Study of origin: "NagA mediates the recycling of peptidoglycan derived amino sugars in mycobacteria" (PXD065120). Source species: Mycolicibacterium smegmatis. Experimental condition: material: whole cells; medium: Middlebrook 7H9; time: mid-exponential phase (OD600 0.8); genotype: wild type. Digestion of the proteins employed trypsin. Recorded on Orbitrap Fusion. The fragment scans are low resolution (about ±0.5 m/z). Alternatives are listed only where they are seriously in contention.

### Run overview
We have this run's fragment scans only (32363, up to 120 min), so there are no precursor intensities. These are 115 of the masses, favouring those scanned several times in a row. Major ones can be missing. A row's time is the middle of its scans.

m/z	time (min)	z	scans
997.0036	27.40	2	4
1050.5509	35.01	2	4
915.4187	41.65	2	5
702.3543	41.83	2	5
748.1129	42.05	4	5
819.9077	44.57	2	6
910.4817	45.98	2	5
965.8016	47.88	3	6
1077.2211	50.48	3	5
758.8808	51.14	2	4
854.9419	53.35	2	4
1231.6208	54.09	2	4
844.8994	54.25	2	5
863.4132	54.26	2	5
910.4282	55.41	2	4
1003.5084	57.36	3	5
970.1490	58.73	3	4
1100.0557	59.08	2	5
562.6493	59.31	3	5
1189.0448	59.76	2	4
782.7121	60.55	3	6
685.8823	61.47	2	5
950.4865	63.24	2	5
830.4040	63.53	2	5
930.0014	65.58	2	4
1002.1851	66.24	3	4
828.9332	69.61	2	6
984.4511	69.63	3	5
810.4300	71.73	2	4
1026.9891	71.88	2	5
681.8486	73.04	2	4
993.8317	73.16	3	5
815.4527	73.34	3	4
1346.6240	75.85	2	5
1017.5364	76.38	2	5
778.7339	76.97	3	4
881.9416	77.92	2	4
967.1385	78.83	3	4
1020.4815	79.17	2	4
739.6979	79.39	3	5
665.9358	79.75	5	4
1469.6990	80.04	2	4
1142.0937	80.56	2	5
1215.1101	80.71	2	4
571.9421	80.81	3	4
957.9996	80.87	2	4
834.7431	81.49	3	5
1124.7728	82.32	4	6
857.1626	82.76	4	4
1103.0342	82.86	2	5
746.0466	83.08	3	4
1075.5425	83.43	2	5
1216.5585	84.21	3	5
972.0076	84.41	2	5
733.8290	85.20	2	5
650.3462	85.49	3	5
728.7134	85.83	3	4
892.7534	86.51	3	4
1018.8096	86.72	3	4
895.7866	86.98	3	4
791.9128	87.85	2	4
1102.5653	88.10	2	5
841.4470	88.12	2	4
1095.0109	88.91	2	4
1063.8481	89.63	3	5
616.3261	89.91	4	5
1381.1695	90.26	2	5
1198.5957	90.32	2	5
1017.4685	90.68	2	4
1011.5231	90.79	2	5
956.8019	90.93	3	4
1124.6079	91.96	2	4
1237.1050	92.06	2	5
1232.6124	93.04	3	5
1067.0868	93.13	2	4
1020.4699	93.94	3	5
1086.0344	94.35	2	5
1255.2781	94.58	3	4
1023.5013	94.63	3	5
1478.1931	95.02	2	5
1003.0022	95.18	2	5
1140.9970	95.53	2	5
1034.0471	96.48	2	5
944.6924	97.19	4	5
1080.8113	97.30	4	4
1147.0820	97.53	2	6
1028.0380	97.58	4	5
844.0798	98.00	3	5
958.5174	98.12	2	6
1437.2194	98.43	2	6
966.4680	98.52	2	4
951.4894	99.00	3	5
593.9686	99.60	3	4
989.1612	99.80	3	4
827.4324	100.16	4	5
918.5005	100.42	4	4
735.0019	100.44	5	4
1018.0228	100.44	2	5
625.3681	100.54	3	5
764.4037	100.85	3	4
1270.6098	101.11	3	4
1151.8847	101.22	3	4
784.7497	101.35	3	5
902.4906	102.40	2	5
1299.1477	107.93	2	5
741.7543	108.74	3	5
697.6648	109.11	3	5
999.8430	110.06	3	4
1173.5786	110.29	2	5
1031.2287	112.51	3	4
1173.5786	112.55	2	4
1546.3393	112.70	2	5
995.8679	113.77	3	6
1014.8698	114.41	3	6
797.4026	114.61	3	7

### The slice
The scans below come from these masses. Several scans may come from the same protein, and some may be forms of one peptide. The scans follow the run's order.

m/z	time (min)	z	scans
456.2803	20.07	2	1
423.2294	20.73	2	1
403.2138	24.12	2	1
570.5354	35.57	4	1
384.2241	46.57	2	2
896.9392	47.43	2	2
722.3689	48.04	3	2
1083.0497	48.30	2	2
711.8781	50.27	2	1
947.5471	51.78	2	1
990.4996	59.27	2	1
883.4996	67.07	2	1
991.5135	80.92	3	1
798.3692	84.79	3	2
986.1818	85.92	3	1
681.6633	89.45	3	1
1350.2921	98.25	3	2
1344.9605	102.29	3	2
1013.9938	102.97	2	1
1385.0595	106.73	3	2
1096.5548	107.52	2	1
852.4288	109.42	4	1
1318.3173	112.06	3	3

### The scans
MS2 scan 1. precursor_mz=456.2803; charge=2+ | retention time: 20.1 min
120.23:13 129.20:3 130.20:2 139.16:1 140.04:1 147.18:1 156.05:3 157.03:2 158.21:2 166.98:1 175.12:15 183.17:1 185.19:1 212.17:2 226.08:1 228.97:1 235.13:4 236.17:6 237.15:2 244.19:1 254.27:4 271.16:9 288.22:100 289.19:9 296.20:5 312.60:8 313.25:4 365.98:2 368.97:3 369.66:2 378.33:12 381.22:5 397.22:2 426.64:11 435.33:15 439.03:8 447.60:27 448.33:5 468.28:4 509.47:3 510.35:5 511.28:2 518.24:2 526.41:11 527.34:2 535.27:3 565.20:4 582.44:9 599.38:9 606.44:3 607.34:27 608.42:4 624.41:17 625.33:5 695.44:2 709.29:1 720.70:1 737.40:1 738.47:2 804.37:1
Putative IDs: {"RRPVDLR": 0.99}
Protein: Glutamate synthase, small subunit (MSMEG_6458, A0R683)
Peak identities: y1 = 175.12 | y2 = 288.22 | y5 = 599.38 | y6^2 = 378.33 | b2 = 313.25 | b4 = 509.47 | b5 = 624.41 | y2-17 = 271.16 | y5-17 = 582.44 | y6-17 = 738.47 | b2-17 = 296.20 | b5-18 = 606.44 | b5-17 = 607.34 | a1 = 129.20 | precursor-18^2 = 447.60 | b5-17 iso1 = 608.42 | b5 iso1 = 625.33

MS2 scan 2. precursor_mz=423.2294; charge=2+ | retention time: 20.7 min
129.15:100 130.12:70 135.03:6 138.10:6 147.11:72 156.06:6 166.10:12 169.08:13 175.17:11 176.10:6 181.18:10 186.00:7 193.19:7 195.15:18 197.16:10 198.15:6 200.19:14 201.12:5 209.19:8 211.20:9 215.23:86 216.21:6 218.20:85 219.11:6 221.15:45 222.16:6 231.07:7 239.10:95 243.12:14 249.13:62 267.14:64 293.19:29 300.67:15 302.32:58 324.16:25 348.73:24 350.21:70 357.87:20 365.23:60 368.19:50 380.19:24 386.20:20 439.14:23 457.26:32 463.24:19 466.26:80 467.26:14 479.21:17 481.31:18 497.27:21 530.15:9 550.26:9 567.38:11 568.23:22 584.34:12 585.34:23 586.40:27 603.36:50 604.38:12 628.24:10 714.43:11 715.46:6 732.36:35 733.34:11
Putative IDs: {"IEHTFAK": 0.99}
Protein: Pyruvate synthase (MSMEG_4646, A0R171)
Peak identities: y1 = 147.11 | y2 = 218.20 | y3 = 365.23 | y4 = 466.26 | y5 = 603.36 | y5^2 = 302.32 | y6 = 732.36 | b2 = 243.12 | b3 = 380.19 | b4 = 481.31 | b5 = 628.24 | b6^2 = 350.21 | y1-18 = 129.15 | y2-18 = 200.19 | y5-18 = 585.34 | b4-18 = 463.24 | a2 = 215.23 | y4 iso1 = 467.26 | y5 iso1 = 604.38 | y6 iso1 = 733.34

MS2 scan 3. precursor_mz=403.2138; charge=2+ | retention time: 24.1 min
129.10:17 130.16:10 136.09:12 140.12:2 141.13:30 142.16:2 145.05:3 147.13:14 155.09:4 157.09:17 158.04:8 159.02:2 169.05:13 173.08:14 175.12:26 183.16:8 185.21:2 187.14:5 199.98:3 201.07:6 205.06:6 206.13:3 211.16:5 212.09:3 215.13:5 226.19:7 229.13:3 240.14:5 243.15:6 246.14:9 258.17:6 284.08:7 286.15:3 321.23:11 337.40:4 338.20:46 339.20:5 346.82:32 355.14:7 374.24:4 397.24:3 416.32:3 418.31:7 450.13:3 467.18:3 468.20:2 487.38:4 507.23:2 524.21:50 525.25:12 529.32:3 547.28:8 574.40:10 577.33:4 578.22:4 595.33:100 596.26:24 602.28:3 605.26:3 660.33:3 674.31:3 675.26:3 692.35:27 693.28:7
Putative IDs: {"LPAGEYR": 0.99}
Protein: Pyruvate synthase (MSMEG_4646, A0R171)
Peak identities: y1 = 175.12 | y2 = 338.20 | y3 = 467.18 | y4 = 524.21 | y5 = 595.33 | y6 = 692.35 | y6^2 = 346.82 | b2 = 211.16 | y1-18 = 157.09 | y4-17 = 507.23 | y5-18 = 577.33 | y6-18 = 674.31 | b4-18 = 321.23 | a2 = 183.16 | immonium Y = 136.09 | y4 iso1 = 525.25 | y5 iso1 = 596.26 | y6 iso1 = 693.28

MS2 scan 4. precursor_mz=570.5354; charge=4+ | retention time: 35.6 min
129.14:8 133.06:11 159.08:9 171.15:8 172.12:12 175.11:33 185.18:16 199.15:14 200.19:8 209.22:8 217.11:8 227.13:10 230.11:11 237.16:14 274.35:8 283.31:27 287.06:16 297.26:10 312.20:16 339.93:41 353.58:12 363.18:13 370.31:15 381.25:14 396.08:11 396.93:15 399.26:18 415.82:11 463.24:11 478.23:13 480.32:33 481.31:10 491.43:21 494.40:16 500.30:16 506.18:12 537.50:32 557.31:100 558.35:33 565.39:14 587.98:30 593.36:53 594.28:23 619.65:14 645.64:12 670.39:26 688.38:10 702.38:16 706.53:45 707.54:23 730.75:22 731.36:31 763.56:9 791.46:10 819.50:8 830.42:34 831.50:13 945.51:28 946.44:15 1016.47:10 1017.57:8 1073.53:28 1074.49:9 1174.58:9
Putative IDs: {"DKHVIIIGGGDTGADC(+57.02)LGTSHR": 0.99}
Protein: Glutamate synthase, small subunit (MSMEG_6458, A0R683)
Peak identities: y1 = 175.11 | y2 = 312.20 | y3 = 399.26 | y4 = 500.30 | y5 = 557.31 | y6 = 670.39 | y7 = 830.42 | y7^2 = 415.82 | y8 = 945.51 | y9 = 1016.47 | y10 = 1073.53 | y11 = 1174.58 | y11^2 = 587.98 | y12^2 = 645.64 | y15^2 = 730.75 | b3 = 381.25 | b4 = 480.32 | b5 = 593.36 | b5^2 = 297.26 | b6 = 706.53 | b7 = 819.50 | b2-17 = 227.13 | b3-18 = 363.18 | b4-17 = 463.24 | b6-18 = 688.38 | a5 = 565.39 | b16^3 or y10^2 = 537.50 | y14^2 or b21^3 = 702.38 | b4 iso1 = 481.31 | y5 iso1 = 558.35 | b5 iso1 = 594.28 | b6 iso1 = 707.54 | y7 iso1 = 831.50 | y8 iso1 = 946.44 | y9 iso1 = 1017.57 | y10 iso1 = 1074.49

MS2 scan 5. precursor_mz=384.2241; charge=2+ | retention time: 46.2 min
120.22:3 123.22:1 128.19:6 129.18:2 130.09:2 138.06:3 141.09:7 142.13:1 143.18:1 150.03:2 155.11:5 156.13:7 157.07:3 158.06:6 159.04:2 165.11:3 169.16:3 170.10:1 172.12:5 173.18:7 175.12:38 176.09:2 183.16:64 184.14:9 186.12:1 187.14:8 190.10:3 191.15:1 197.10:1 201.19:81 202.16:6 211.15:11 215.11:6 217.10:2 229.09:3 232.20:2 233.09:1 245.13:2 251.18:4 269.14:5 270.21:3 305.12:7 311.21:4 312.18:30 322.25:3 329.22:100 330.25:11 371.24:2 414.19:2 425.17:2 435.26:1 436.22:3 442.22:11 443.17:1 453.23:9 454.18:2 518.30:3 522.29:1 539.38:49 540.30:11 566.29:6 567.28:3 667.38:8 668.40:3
Putative IDs: {"DLPIPGR": 0.99}
Protein: Glutamate synthase, small subunit (MSMEG_6458, A0R683)
Peak identities: y1 = 175.12 | y2 = 232.20 | y3 = 329.22 | y4 = 442.22 | y5 = 539.38 | b2 = 229.09 | y1-17 = 158.06 | y2-17 = 215.11 | y3-18 = 311.21 | y3-17 = 312.18 | b2-18 = 211.15 | b5-18 = 518.30 | a2 = 201.19 | y4 iso1 = 443.17 | y5 iso1 = 540.30

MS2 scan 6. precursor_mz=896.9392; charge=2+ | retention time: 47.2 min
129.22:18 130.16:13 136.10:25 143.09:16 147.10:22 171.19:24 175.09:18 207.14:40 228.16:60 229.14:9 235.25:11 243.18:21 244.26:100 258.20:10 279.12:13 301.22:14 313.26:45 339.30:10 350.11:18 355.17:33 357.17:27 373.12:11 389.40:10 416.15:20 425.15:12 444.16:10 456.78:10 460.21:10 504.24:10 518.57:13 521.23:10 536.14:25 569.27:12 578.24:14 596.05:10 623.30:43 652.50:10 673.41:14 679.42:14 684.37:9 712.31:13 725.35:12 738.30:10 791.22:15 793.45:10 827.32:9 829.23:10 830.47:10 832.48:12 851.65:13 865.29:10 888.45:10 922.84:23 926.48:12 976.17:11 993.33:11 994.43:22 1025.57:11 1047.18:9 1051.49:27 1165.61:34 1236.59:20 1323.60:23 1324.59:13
Putative IDs: {"IGGLESANGSGNISYEPK": 0.98}
Protein: Pyruvate synthase (MSMEG_4646, A0R171)
Peak identities: y1 = 147.10 | y2 = 244.26 | y3 = 373.12 | y4 = 536.14 | y5 = 623.30 | y9 = 994.43 | y10 = 1051.49 | y11 = 1165.61 | y12 = 1236.59 | y13 = 1323.60 | b2 = 171.19 | b3 = 228.16 | y3-18 = 355.17 | b8-17 = 725.35 | b11-17 = 926.48 | a2 = 143.09 | a4 = 313.26 | immonium Y = 136.10 | y13 iso1 = 1324.59

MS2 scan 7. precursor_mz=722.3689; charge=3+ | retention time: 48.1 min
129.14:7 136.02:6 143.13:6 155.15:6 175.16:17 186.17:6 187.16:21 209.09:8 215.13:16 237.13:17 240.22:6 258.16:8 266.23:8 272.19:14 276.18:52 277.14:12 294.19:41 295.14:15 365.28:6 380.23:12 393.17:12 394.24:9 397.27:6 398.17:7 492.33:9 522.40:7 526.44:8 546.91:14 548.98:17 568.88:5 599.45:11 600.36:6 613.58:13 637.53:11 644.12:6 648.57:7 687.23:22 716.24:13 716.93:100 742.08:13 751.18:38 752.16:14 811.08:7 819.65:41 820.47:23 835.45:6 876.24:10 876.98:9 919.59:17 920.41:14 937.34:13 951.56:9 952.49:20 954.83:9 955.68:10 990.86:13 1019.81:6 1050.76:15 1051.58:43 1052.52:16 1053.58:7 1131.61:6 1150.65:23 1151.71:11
Putative IDs: {"QGAASIHQFEIMPRPPETR": 0.99}
Protein: Glutamate synthase, small subunit (MSMEG_6458, A0R683)
Peak identities: y1 = 175.16 | y2 = 276.18 | y5 = 599.45 | y8^2 = 492.33 | y9^2 = 548.98 | y11^2 = 687.23 | y12^2 = 751.18 | y13^2 = 819.65 | y13^3 = 546.91 | y14^2 = 876.24 | y15^2 = 919.59 | y16^2 = 954.83 | y17^2 = 990.86 | b2 = 186.17 | y2-18 = 258.16 | y7-17 = 835.45 | y12-18^2 = 742.08 | b3-17 = 240.22 | b5-17 = 398.17 | b10-18 = 1051.58 | b10-18^2 = 526.44 | y10^2 or y15^3 = 613.58 | b10-18 iso1 = 1052.52

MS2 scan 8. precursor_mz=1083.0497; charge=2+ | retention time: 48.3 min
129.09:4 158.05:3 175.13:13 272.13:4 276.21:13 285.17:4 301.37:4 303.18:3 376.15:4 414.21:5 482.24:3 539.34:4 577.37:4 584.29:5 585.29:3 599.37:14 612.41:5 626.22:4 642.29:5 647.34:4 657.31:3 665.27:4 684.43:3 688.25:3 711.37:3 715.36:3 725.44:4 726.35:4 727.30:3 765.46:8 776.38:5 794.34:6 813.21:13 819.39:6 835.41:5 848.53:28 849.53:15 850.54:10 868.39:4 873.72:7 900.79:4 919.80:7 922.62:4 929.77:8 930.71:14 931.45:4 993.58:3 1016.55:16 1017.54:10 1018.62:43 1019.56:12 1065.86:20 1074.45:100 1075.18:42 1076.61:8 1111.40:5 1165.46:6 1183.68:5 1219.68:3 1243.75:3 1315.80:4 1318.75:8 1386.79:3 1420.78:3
Same neutral mass as scan 7, in a different charge state and at about the same time. Shared peaks include that scan's y1, y2 and y5.
Putative IDs: {"QGAASIHQFEIMPRPPETR": 0.90}
Protein: Glutamate synthase, small subunit (MSMEG_6458, A0R683)
Peak identities: y1 = 175.13 | y2 = 276.21 | y5 = 599.37 | y18^2 = 1018.62 | b7 = 665.27 | y7-17 = 835.41 | b7-18 = 647.34 | b8-17 = 776.38 | b9-18 = 922.62 | b11-17 = 1165.46 | a8 = 765.46 | precursor-18^2 = 1074.45

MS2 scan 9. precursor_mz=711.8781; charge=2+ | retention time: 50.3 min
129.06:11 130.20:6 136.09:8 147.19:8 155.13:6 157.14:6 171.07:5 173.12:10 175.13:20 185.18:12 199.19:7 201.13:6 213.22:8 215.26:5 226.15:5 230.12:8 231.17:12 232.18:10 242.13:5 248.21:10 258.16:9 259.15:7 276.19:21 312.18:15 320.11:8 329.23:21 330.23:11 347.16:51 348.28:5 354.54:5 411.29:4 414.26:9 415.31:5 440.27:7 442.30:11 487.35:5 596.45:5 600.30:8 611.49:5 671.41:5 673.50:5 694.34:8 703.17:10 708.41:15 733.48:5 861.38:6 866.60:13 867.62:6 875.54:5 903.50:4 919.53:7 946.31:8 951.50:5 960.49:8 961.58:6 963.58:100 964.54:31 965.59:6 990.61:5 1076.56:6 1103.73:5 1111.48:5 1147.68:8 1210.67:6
Putative IDs: {"QFAIPGTPGLEHR": 0.99}
Protein: Pyruvate synthase (MSMEG_4646, A0R171)
Peak identities: y1 = 175.13 | y2 = 312.18 | y5 = 611.49 | y6 = 708.41 | y8 = 866.60 | y9 = 963.58 | y10 = 1076.56 | y11 = 1147.68 | b2 = 276.19 | b3 = 347.16 | b11 = 1111.48 | y1-18 = 157.14 | b2-18 = 258.16 | b3-18 = 329.23 | b4-18 = 442.30 | b6-18 = 596.45 | a2 = 248.21 | precursor-18^2 = 703.17 | y8 iso1 = 867.62 | y9 iso1 = 964.54

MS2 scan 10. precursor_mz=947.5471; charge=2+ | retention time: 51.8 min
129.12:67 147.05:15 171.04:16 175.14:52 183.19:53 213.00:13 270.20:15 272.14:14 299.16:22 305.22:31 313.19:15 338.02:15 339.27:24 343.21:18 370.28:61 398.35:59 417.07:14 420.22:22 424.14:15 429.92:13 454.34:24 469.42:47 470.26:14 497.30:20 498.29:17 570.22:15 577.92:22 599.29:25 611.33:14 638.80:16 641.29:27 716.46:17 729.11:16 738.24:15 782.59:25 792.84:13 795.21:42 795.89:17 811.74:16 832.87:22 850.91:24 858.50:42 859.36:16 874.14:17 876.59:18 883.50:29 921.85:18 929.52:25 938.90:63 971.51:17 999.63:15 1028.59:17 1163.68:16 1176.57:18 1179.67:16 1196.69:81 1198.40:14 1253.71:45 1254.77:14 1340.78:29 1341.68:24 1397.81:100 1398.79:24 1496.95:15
Putative IDs: {"KVAVVGSGPAGLAAAQQLTR": 0.99}
Protein: Glutamate synthase, small subunit (MSMEG_6458, A0R683)
Peak identities: y1 = 175.14 | y6 = 716.46 | y8 = 858.50 | y9 = 971.51 | y10 = 1028.59 | y12 = 1196.69 | y13 = 1253.71 | y14 = 1340.78 | y15 = 1397.81 | y16 = 1496.95 | y19^2 = 883.50 | b3 = 299.16 | b4 = 398.35 | b5 = 497.30 | b7 = 641.29 | y12-17 = 1179.67 | a4 = 370.28 | a5 = 469.42 | precursor-18^2 = 938.90 | y8 iso1 = 859.36 | y13 iso1 = 1254.77 | y14 iso1 = 1341.68 | y15 iso1 = 1398.79

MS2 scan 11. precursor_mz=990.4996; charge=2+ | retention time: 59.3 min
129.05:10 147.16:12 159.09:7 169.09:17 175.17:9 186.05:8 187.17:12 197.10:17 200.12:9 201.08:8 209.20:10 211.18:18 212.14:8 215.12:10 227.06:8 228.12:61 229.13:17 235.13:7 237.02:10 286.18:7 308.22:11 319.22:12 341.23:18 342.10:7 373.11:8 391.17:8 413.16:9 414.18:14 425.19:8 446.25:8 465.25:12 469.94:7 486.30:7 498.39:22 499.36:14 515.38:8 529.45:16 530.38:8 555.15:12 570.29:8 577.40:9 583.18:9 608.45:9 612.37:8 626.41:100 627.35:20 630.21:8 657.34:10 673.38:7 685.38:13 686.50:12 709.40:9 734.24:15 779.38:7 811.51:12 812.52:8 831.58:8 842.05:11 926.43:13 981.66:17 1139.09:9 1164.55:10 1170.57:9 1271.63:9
Putative IDs: {"VQLGDPVTDEN(+0.98)GQPPITAK": 0.90}
Protein: Glutamate synthase, small subunit (MSMEG_6458, A0R683)
Peak identities: y1 = 147.16 | y3 = 319.22 | y5 = 529.45 | y6 = 626.41 | y8 = 811.51 | y9 = 926.43 | y11 = 1170.57 | y12 = 1271.63 | b2 = 228.12 | b3 = 341.23 | b7 = 709.40 | y1-18 = 129.05 | y6-18 = 608.45 | b2-17 = 211.18 | a2 or y2-18 = 200.12 | precursor-18^2 = 981.66 | y6 iso1 = 627.35 | y8 iso1 = 812.52

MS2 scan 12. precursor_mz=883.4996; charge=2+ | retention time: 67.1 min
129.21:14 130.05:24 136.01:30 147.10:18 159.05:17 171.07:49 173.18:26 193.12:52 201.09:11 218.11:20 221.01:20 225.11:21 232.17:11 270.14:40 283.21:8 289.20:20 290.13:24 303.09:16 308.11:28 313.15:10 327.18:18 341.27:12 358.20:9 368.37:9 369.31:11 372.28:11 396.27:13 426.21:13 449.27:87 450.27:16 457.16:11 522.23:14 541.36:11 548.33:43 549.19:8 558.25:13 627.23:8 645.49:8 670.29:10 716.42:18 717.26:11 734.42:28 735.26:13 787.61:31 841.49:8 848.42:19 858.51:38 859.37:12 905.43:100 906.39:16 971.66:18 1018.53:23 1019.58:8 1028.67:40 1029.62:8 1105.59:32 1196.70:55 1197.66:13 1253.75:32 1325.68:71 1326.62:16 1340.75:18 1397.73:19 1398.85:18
Relative to scan 10, this peptide measures about 128.10 Da lighter. Recurring here: that scan's y6, y8, y9, y10, y12, y13, y14 and y15. Moved by the same mass: that scan's b3 to 171.07 (b2 here), b4 to 270.14 (b3 here), b5 to 369.31 (b4 here).
Putative IDs: {"VAVVGSGPAGLAAAQQLTR": 0.99}
Protein: Glutamate synthase, small subunit (MSMEG_6458, A0R683)
Peak identities: y5 = 645.49 | y6 = 716.42 | y7 = 787.61 | y8 = 858.51 | y9 = 971.66 | y10 = 1028.67 | y12 = 1196.70 | y13 = 1253.75 | y14 = 1340.75 | y15 = 1397.73 | b2 = 171.07 | b3 = 270.14 | b4 = 369.31 | b5 = 426.21 | y3-17 = 372.28 | y8-17 = 841.49 | a4 = 341.27 | y6 iso1 = 717.26 | y8 iso1 = 859.37 | y10 iso1 = 1029.62 | y12 iso1 = 1197.66 | y15 iso1 = 1398.85

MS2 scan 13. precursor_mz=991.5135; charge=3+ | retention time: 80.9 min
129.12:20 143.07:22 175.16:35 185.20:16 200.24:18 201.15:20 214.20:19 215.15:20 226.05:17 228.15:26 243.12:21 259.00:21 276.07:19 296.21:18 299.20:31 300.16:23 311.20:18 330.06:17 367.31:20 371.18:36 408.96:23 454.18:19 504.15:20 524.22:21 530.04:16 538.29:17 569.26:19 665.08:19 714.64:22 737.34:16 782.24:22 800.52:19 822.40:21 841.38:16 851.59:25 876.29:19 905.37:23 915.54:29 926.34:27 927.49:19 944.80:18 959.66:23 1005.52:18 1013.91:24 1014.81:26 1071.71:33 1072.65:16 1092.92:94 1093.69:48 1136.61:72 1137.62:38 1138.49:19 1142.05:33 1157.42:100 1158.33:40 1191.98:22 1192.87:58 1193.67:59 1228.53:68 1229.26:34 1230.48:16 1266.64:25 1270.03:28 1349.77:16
Putative IDs: {"LEQM(+15.99)AAEGTQFRPNVNVGVDITVAQLR": 0.99}
Protein: Glutamate synthase, small subunit (MSMEG_6458, A0R683)
Peak identities: y1 = 175.16 | y7 = 800.52 | y8 = 915.54 | y10 = 1071.71 | y16^2 = 876.29 | y18^2 = 1013.91 | y20^2 = 1092.92 | y21^2 = 1157.42 | y22^2 = 1192.87 | y23^2 = 1228.53 | b2 = 243.12 | b3 = 371.18 | a2 = 215.15 | y10 iso1 = 1072.65

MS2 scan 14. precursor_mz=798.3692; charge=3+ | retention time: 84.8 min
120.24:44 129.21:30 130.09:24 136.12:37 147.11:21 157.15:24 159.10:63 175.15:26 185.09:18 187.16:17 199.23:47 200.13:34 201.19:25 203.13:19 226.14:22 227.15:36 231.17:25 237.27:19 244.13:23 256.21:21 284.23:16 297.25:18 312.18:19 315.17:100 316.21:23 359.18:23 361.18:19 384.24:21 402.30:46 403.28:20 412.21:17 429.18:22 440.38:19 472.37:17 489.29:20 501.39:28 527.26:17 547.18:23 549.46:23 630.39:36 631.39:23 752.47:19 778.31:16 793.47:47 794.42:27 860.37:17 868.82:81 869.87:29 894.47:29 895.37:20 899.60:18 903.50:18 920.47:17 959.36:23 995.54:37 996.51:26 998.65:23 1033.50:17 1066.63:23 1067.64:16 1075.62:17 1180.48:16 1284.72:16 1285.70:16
Putative IDs: {"AGWNYGETTEAFATTYEVSPAK": 0.99}
Protein: Pyruvate synthase (MSMEG_4646, A0R171)
Peak identities: y1 = 147.11 | y4 = 402.30 | y5 = 501.39 | y6 = 630.39 | y7 = 793.47 | y8 = 894.47 | y9 = 995.54 | y10 = 1066.63 | y12 = 1284.72 | b4 = 429.18 | b7 = 778.31 | b11 = 1180.48 | y4-18 = 384.24 | b4-17 = 412.21 | b2 or y1-18 = 129.21 | y3-18 or b3-18 = 297.25 | b3 or y3 = 315.17 | immonium F = 120.24 | immonium Y = 136.12 | immonium W = 159.10 | y7 iso1 = 794.42 | y8 iso1 = 895.37 | y10 iso1 = 1067.64

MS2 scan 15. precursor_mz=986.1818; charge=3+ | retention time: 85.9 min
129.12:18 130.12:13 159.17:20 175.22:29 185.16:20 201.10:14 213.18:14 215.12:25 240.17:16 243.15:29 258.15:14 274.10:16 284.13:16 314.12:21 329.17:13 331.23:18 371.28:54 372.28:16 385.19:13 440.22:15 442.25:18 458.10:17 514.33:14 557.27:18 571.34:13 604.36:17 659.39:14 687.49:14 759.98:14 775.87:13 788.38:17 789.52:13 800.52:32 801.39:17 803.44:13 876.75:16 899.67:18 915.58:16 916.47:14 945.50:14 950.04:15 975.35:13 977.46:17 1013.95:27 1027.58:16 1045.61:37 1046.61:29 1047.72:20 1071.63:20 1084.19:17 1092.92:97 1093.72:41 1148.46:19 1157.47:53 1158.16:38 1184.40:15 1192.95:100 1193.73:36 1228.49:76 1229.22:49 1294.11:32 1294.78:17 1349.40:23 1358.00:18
Compared with scan 13, the neutral mass is about 16.00 Da lighter. Shared peaks include scan 13's y7, y8, y10, y18^2, y20^2, y21^2, y22^2 and y23^2.
Putative IDs: {"LEQMAAEGTQFRPNVNVGVDITVAQLR": 0.90}
Protein: Glutamate synthase, small subunit (MSMEG_6458, A0R683)
Peak identities: y1 = 175.22 | y6 = 687.49 | y7 = 800.52 | y8 = 915.58 | y10 = 1071.63 | y18^2 = 1013.95 | y20^2 = 1092.92 | y21^2 = 1157.47 | y22^2 = 1192.95 | y23^2 = 1228.49 | y24^2 = 1294.11 | y25^2 = 1358.00 | b2 = 243.15 | b3 = 371.28 | a2 = 215.12 | b3 iso1 = 372.28 | y7 iso1 = 801.39

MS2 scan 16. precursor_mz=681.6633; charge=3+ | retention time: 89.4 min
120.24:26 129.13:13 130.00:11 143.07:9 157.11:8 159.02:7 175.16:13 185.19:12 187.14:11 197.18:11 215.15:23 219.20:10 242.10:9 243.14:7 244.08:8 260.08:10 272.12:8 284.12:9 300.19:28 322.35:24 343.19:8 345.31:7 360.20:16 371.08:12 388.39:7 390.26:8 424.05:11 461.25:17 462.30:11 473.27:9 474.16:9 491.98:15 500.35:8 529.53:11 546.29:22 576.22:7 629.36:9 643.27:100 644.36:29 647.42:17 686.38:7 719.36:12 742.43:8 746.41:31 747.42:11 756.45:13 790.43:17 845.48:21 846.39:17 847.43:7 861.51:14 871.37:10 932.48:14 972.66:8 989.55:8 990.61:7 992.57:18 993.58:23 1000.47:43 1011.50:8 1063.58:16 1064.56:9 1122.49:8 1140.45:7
Putative IDs: {"ELDGIHQAM(+15.99)EFLPWANR": 0.99}
Protein: Glutamate synthase, small subunit (MSMEG_6458, A0R683)
Peak identities: y1 = 175.16 | y3 = 360.20 | y4 = 546.29 | y5 = 643.27 | y5^2 = 322.35 | y6 = 756.45 | b9 = 1011.50 | b10 = 1140.45 | y1-18 = 157.11 | y2-17 = 272.12 | y3-17 = 343.19 | b6-18 = 647.42 | b10-18 = 1122.49 | a2 = 215.15 | immonium F = 120.24 | immonium W = 159.02

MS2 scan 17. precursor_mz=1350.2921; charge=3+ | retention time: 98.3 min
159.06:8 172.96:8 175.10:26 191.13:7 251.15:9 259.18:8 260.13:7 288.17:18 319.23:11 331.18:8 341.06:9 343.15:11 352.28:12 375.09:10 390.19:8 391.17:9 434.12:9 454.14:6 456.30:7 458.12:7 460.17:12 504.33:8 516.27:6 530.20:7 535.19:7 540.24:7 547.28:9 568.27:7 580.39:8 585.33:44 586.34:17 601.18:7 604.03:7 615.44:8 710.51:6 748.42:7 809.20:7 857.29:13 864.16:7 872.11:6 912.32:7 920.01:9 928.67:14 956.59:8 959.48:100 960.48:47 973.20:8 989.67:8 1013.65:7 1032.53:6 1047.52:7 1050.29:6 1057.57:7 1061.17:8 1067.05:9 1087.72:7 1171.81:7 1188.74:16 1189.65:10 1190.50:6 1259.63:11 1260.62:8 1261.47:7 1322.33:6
Putative IDs: {"FAGDSGDGM(+15.99)QLTGDRFTSEAALFGNDLATQPNYPAEIR": 0.90}
Protein: Pyruvate synthase (MSMEG_4646, A0R171)
Peak identities: y1 = 175.10 | y2 = 288.17 | y5 = 585.33 | y6 = 748.42 | y8 = 959.48 | y10 = 1188.74 | y11 = 1259.63 | b4 = 391.17 | b6 = 535.19 | y5-17 = 568.27 | b5-18 = 460.17 | a2 = 191.13 | y5 iso1 = 586.34 | y8 iso1 = 960.48 | y11 iso1 = 1260.62

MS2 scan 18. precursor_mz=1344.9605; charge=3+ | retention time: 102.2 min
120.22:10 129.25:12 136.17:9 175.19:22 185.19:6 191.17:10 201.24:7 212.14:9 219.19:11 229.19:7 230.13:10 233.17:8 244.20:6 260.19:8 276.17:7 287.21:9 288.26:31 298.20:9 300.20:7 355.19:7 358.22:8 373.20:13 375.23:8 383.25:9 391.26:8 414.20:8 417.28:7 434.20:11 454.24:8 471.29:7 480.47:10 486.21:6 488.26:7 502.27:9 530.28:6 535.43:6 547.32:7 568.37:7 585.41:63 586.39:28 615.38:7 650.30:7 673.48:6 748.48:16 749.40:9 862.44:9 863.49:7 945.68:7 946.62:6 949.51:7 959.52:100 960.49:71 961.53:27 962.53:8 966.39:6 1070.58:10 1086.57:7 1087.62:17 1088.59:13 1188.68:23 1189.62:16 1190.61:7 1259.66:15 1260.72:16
Compared with scan 17, the neutral mass is about 15.99 Da lighter. Recurring here: scan 17's b6, y1, y2, y5, y6, y8, y10 and y11.
Putative IDs: {"FAGDSGDGMQLTGDRFTSEAALFGNDLATQPNYPAEIR": 0.90}
Protein: Pyruvate synthase (MSMEG_4646, A0R171)
Peak identities: y1 = 175.19 | y2 = 288.26 | y3 = 417.28 | y4 = 488.26 | y5 = 585.41 | y6 = 748.48 | y7 = 862.44 | y8 = 959.52 | y8^2 = 480.47 | y9 = 1087.62 | y10 = 1188.68 | y11 = 1259.66 | b2 = 219.19 | b3 = 276.17 | b4 = 391.26 | b6 = 535.43 | b7 = 650.30 | b10 = 966.39 | y4-17 = 471.29 | y5-17 = 568.37 | y9-17 = 1070.58 | y20-18^2 = 1086.57 | b2-18 = 201.24 | b4-18 = 373.20 | a2 = 191.17 | immonium F = 120.22 | immonium Y = 136.17 | y5 iso1 = 586.39 | y6 iso1 = 749.40 | y8 iso1 = 960.49 | y9 iso1 = 1088.59

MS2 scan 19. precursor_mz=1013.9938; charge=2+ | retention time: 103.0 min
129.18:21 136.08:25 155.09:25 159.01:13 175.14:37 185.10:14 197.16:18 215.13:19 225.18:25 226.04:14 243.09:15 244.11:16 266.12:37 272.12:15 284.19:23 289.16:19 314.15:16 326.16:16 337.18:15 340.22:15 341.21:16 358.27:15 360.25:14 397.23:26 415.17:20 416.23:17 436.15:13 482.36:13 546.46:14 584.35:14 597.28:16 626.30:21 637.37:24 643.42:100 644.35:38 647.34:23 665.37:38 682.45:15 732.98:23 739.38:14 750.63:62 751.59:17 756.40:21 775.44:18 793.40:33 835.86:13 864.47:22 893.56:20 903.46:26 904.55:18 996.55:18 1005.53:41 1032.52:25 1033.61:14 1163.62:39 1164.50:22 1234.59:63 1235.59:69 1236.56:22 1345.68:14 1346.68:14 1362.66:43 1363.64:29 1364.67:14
Relative to scan 16, the neutral mass is about 16.00 Da lighter. Shared peaks include scan 16's y1, y3, y5 and y6.
Putative IDs: {"ELDGIHQAMEFLPWANR": 0.99}
Protein: Glutamate synthase, small subunit (MSMEG_6458, A0R683)
Peak identities: y1 = 175.14 | y2 = 289.16 | y3 = 360.25 | y5 = 643.42 | y6 = 756.40 | y7 = 903.46 | y8 = 1032.52 | y9 = 1163.62 | y10 = 1234.59 | y11 = 1362.66 | y12^2 = 750.63 | b2 = 243.09 | b3 = 358.27 | b4 = 415.17 | b6 = 665.37 | b7 = 793.40 | b8 = 864.47 | y2-17 = 272.12 | y5-17 = 626.30 | y6-17 = 739.38 | y11-17 = 1345.68 | b2-18 = 225.18 | b3-18 = 340.22 | b4-18 = 397.23 | b6-18 = 647.34 | b7-18 = 775.44 | a2 = 215.13 | a6 = 637.37 | immonium W = 159.01 | y5 iso1 = 644.35 | y7 iso1 = 904.55 | y8 iso1 = 1033.61 | y9 iso1 = 1164.50 | y11-17 iso1 = 1346.68 | y11 iso1 = 1363.64

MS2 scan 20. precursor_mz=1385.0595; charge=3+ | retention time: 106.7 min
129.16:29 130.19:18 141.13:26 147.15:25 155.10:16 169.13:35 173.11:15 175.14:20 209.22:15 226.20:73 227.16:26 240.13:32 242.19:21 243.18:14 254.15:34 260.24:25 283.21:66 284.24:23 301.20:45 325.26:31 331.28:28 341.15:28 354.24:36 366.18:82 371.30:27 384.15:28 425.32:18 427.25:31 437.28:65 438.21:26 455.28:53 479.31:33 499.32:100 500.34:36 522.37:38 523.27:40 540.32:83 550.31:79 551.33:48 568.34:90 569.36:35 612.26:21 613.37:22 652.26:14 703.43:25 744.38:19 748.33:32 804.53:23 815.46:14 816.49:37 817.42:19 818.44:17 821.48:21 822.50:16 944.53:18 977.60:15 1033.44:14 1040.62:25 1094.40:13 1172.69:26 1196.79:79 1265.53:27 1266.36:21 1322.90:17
Putative IDs: {"APQGTLPGVSSFQIQIADYDILTAGDRPDVLVAMNPAALK": 0.90}
Protein: Pyruvate synthase (MSMEG_4646, A0R171)
Peak identities: y1 = 147.15 | y2 = 260.24 | y3 = 331.28 | y5 = 499.32 | y6 = 613.37 | y7 = 744.38 | y8 = 815.46 | y20^2 = 1033.44 | y24^2 = 1265.53 | b2 = 169.13 | b4 = 354.24 | b5 = 455.28 | b6 = 568.34 | b9 = 821.48 | y1-18 = 129.16 | y2-18 = 242.19 | b5-18 = 437.28 | b6-18 = 550.31 | b9-17 = 804.53 | b11-18 = 977.60 | a2 = 141.13 | y5 iso1 = 500.34 | b6 iso1 = 569.36

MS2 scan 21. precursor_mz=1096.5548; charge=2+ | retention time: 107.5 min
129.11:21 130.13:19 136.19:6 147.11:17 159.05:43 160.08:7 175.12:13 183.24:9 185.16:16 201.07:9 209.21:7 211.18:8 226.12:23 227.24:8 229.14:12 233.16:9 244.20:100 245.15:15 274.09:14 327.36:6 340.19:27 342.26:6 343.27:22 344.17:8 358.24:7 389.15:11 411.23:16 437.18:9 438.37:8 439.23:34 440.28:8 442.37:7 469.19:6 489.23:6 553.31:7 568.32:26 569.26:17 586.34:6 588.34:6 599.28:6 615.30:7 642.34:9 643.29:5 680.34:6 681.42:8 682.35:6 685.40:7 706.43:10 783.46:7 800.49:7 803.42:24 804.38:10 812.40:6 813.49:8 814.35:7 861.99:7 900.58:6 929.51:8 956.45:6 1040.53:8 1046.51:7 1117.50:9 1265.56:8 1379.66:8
Putative IDs: {"(-17.03)-QVEVEIIDHAFDQGWVVPK": 0.99}
Protein: Glutamate synthase, small subunit (MSMEG_6458, A0R683)
Peak identities: y1 = 147.11 | y2 = 244.20 | y3 = 343.27 | y4 = 442.37 | y6 = 685.40 | y7 = 813.49 | y11^2 = 642.34 | b2 = 211.18 | b3 = 340.19 | b4 = 439.23 | b5 = 568.32 | b6 = 681.42 | b9 = 1046.51 | b10 = 1117.50 | b12 = 1379.66 | y1-18 = 129.11 | y2-18 = 226.12 | a2 = 183.24 | a4 = 411.23 | immonium W = 159.05 | b4 iso1 = 440.28

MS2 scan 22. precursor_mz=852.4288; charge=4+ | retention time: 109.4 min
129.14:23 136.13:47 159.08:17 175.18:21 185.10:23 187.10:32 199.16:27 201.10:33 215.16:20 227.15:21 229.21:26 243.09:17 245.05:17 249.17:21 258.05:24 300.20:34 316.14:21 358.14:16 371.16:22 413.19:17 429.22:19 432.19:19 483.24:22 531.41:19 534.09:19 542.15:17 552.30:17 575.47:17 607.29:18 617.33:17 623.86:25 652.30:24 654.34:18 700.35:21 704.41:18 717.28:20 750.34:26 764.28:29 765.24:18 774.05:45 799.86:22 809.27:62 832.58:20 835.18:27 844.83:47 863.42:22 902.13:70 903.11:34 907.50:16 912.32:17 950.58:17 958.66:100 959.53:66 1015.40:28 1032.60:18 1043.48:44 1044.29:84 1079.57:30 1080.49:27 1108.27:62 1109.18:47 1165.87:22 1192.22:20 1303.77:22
Putative IDs: {"VEGM(+15.99)AFLADEIEGIIDAALEGTLAEKENDKAK": 0.99}
Protein: Pyruvate synthase (MSMEG_4646, A0R171)
Peak identities: y5 = 575.47 | y6 = 704.41 | y7 = 832.58 | y9 = 1032.60 | y11^2 = 623.86 | y12 = 1303.77 | y15^2 = 809.27 | y16^2 = 844.83 | y17^2 = 902.13 | y18^2 = 958.66 | y21^2 = 1108.27 | b2 = 229.21 | b7 = 764.28 | b9 = 950.58 | b10 = 1079.57 | y1-18 = 129.14 | a2 = 201.10 | a3 = 258.05 | y19^2 or y9-17 = 1015.40 | y20^2 or b20-18^2 = 1043.48 | b7 iso1 = 765.24

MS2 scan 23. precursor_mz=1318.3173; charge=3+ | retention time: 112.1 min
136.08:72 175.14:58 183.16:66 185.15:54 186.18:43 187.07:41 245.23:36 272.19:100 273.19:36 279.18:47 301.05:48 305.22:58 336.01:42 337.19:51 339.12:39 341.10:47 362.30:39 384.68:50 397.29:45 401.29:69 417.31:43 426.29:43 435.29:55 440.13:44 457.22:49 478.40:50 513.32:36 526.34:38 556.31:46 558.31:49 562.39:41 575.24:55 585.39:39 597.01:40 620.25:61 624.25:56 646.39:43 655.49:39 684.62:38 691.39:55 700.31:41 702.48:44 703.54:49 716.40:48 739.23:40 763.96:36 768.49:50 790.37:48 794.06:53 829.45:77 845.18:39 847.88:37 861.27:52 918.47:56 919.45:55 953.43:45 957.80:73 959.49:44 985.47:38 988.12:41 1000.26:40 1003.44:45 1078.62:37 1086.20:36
Putative IDs: {"VGYDANPLETDELSDYVVHSVAMTTLTLGAVESIGASK": 0.90}
Protein: Pyruvate synthase (MSMEG_4646, A0R171)
Peak identities: y3 = 305.22 | y4 = 362.30 | y6 = 562.39 | y7 = 691.39 | y8 = 790.37 | y10 = 918.47 | y22^2 = 1086.20 | b6 = 620.25 | b9 = 959.49 | immonium Y = 136.08

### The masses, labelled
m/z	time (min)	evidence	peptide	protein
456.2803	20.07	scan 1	RRPVDLR	Glutamate synthase, small subunit (A0R683)
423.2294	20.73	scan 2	IEHTFAK	Pyruvate synthase (A0R171)
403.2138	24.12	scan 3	LPAGEYR	Pyruvate synthase (A0R171)
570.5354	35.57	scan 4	DKHVIIIGGGDTGADC(+57.02)LGTSHR	Glutamate synthase, small subunit (A0R683)
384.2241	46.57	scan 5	DLPIPGR	Glutamate synthase, small subunit (A0R683)
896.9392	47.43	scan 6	IGGLESANGSGNISYEPK	Pyruvate synthase (A0R171)
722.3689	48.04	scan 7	QGAASIHQFEIMPRPPETR	Glutamate synthase, small subunit (A0R683)
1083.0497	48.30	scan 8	QGAASIHQFEIMPRPPETR	Glutamate synthase, small subunit (A0R683)
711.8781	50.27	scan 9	QFAIPGTPGLEHR	Pyruvate synthase (A0R171)
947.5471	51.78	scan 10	KVAVVGSGPAGLAAAQQLTR	Glutamate synthase, small subunit (A0R683)
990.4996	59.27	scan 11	VQLGDPVTDEN(+0.98)GQPPITAK	Glutamate synthase, small subunit (A0R683)
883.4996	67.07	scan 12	VAVVGSGPAGLAAAQQLTR	Glutamate synthase, small subunit (A0R683)
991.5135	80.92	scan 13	LEQM(+15.99)AAEGTQFRPNVNVGVDITVAQLR	Glutamate synthase, small subunit (A0R683)
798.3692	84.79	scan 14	AGWNYGETTEAFATTYEVSPAK	Pyruvate synthase (A0R171)
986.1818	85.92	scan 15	LEQMAAEGTQFRPNVNVGVDITVAQLR	Glutamate synthase, small subunit (A0R683)
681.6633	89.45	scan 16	ELDGIHQAM(+15.99)EFLPWANR	Glutamate synthase, small subunit (A0R683)
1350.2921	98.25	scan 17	FAGDSGDGM(+15.99)QLTGDRFTSEAALFGNDLATQPNYPAEIR	Pyruvate synthase (A0R171)
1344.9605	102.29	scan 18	FAGDSGDGMQLTGDRFTSEAALFGNDLATQPNYPAEIR	Pyruvate synthase (A0R171)
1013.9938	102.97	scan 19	ELDGIHQAMEFLPWANR	Glutamate synthase, small subunit (A0R683)
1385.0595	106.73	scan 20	APQGTLPGVSSFQIQIADYDILTAGDRPDVLVAMNPAALK	Pyruvate synthase (A0R171)
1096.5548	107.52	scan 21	(-17.03)-QVEVEIIDHAFDQGWVVPK	Glutamate synthase, small subunit (A0R683)
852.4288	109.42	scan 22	VEGM(+15.99)AFLADEIEGIIDAALEGTLAEKENDKAK	Pyruvate synthase (A0R171)
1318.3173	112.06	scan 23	VGYDANPLETDELSDYVVHSVAMTTLTLGAVESIGASK	Pyruvate synthase (A0R171)

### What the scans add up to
- Scans 1, 4, 5, 7, 8, 10, 11, 12, 13, 15, 16, 19 and 21: 10 peptides of Glutamate synthase, small subunit (MSMEG_6458, A0R683). These scans cover residues 18-24, 119-137, 146-165, 201-227 and 244-327 of its 488 residues.
- Scans 2, 3, 6, 9, 14, 17, 18, 20, 22 and 23: 9 peptides of Pyruvate synthase (MSMEG_4646, A0R171). These scans cover residues 23-100, 127-164, 214-242, 432-438, 456-486 and 597-628 of its 651 residues.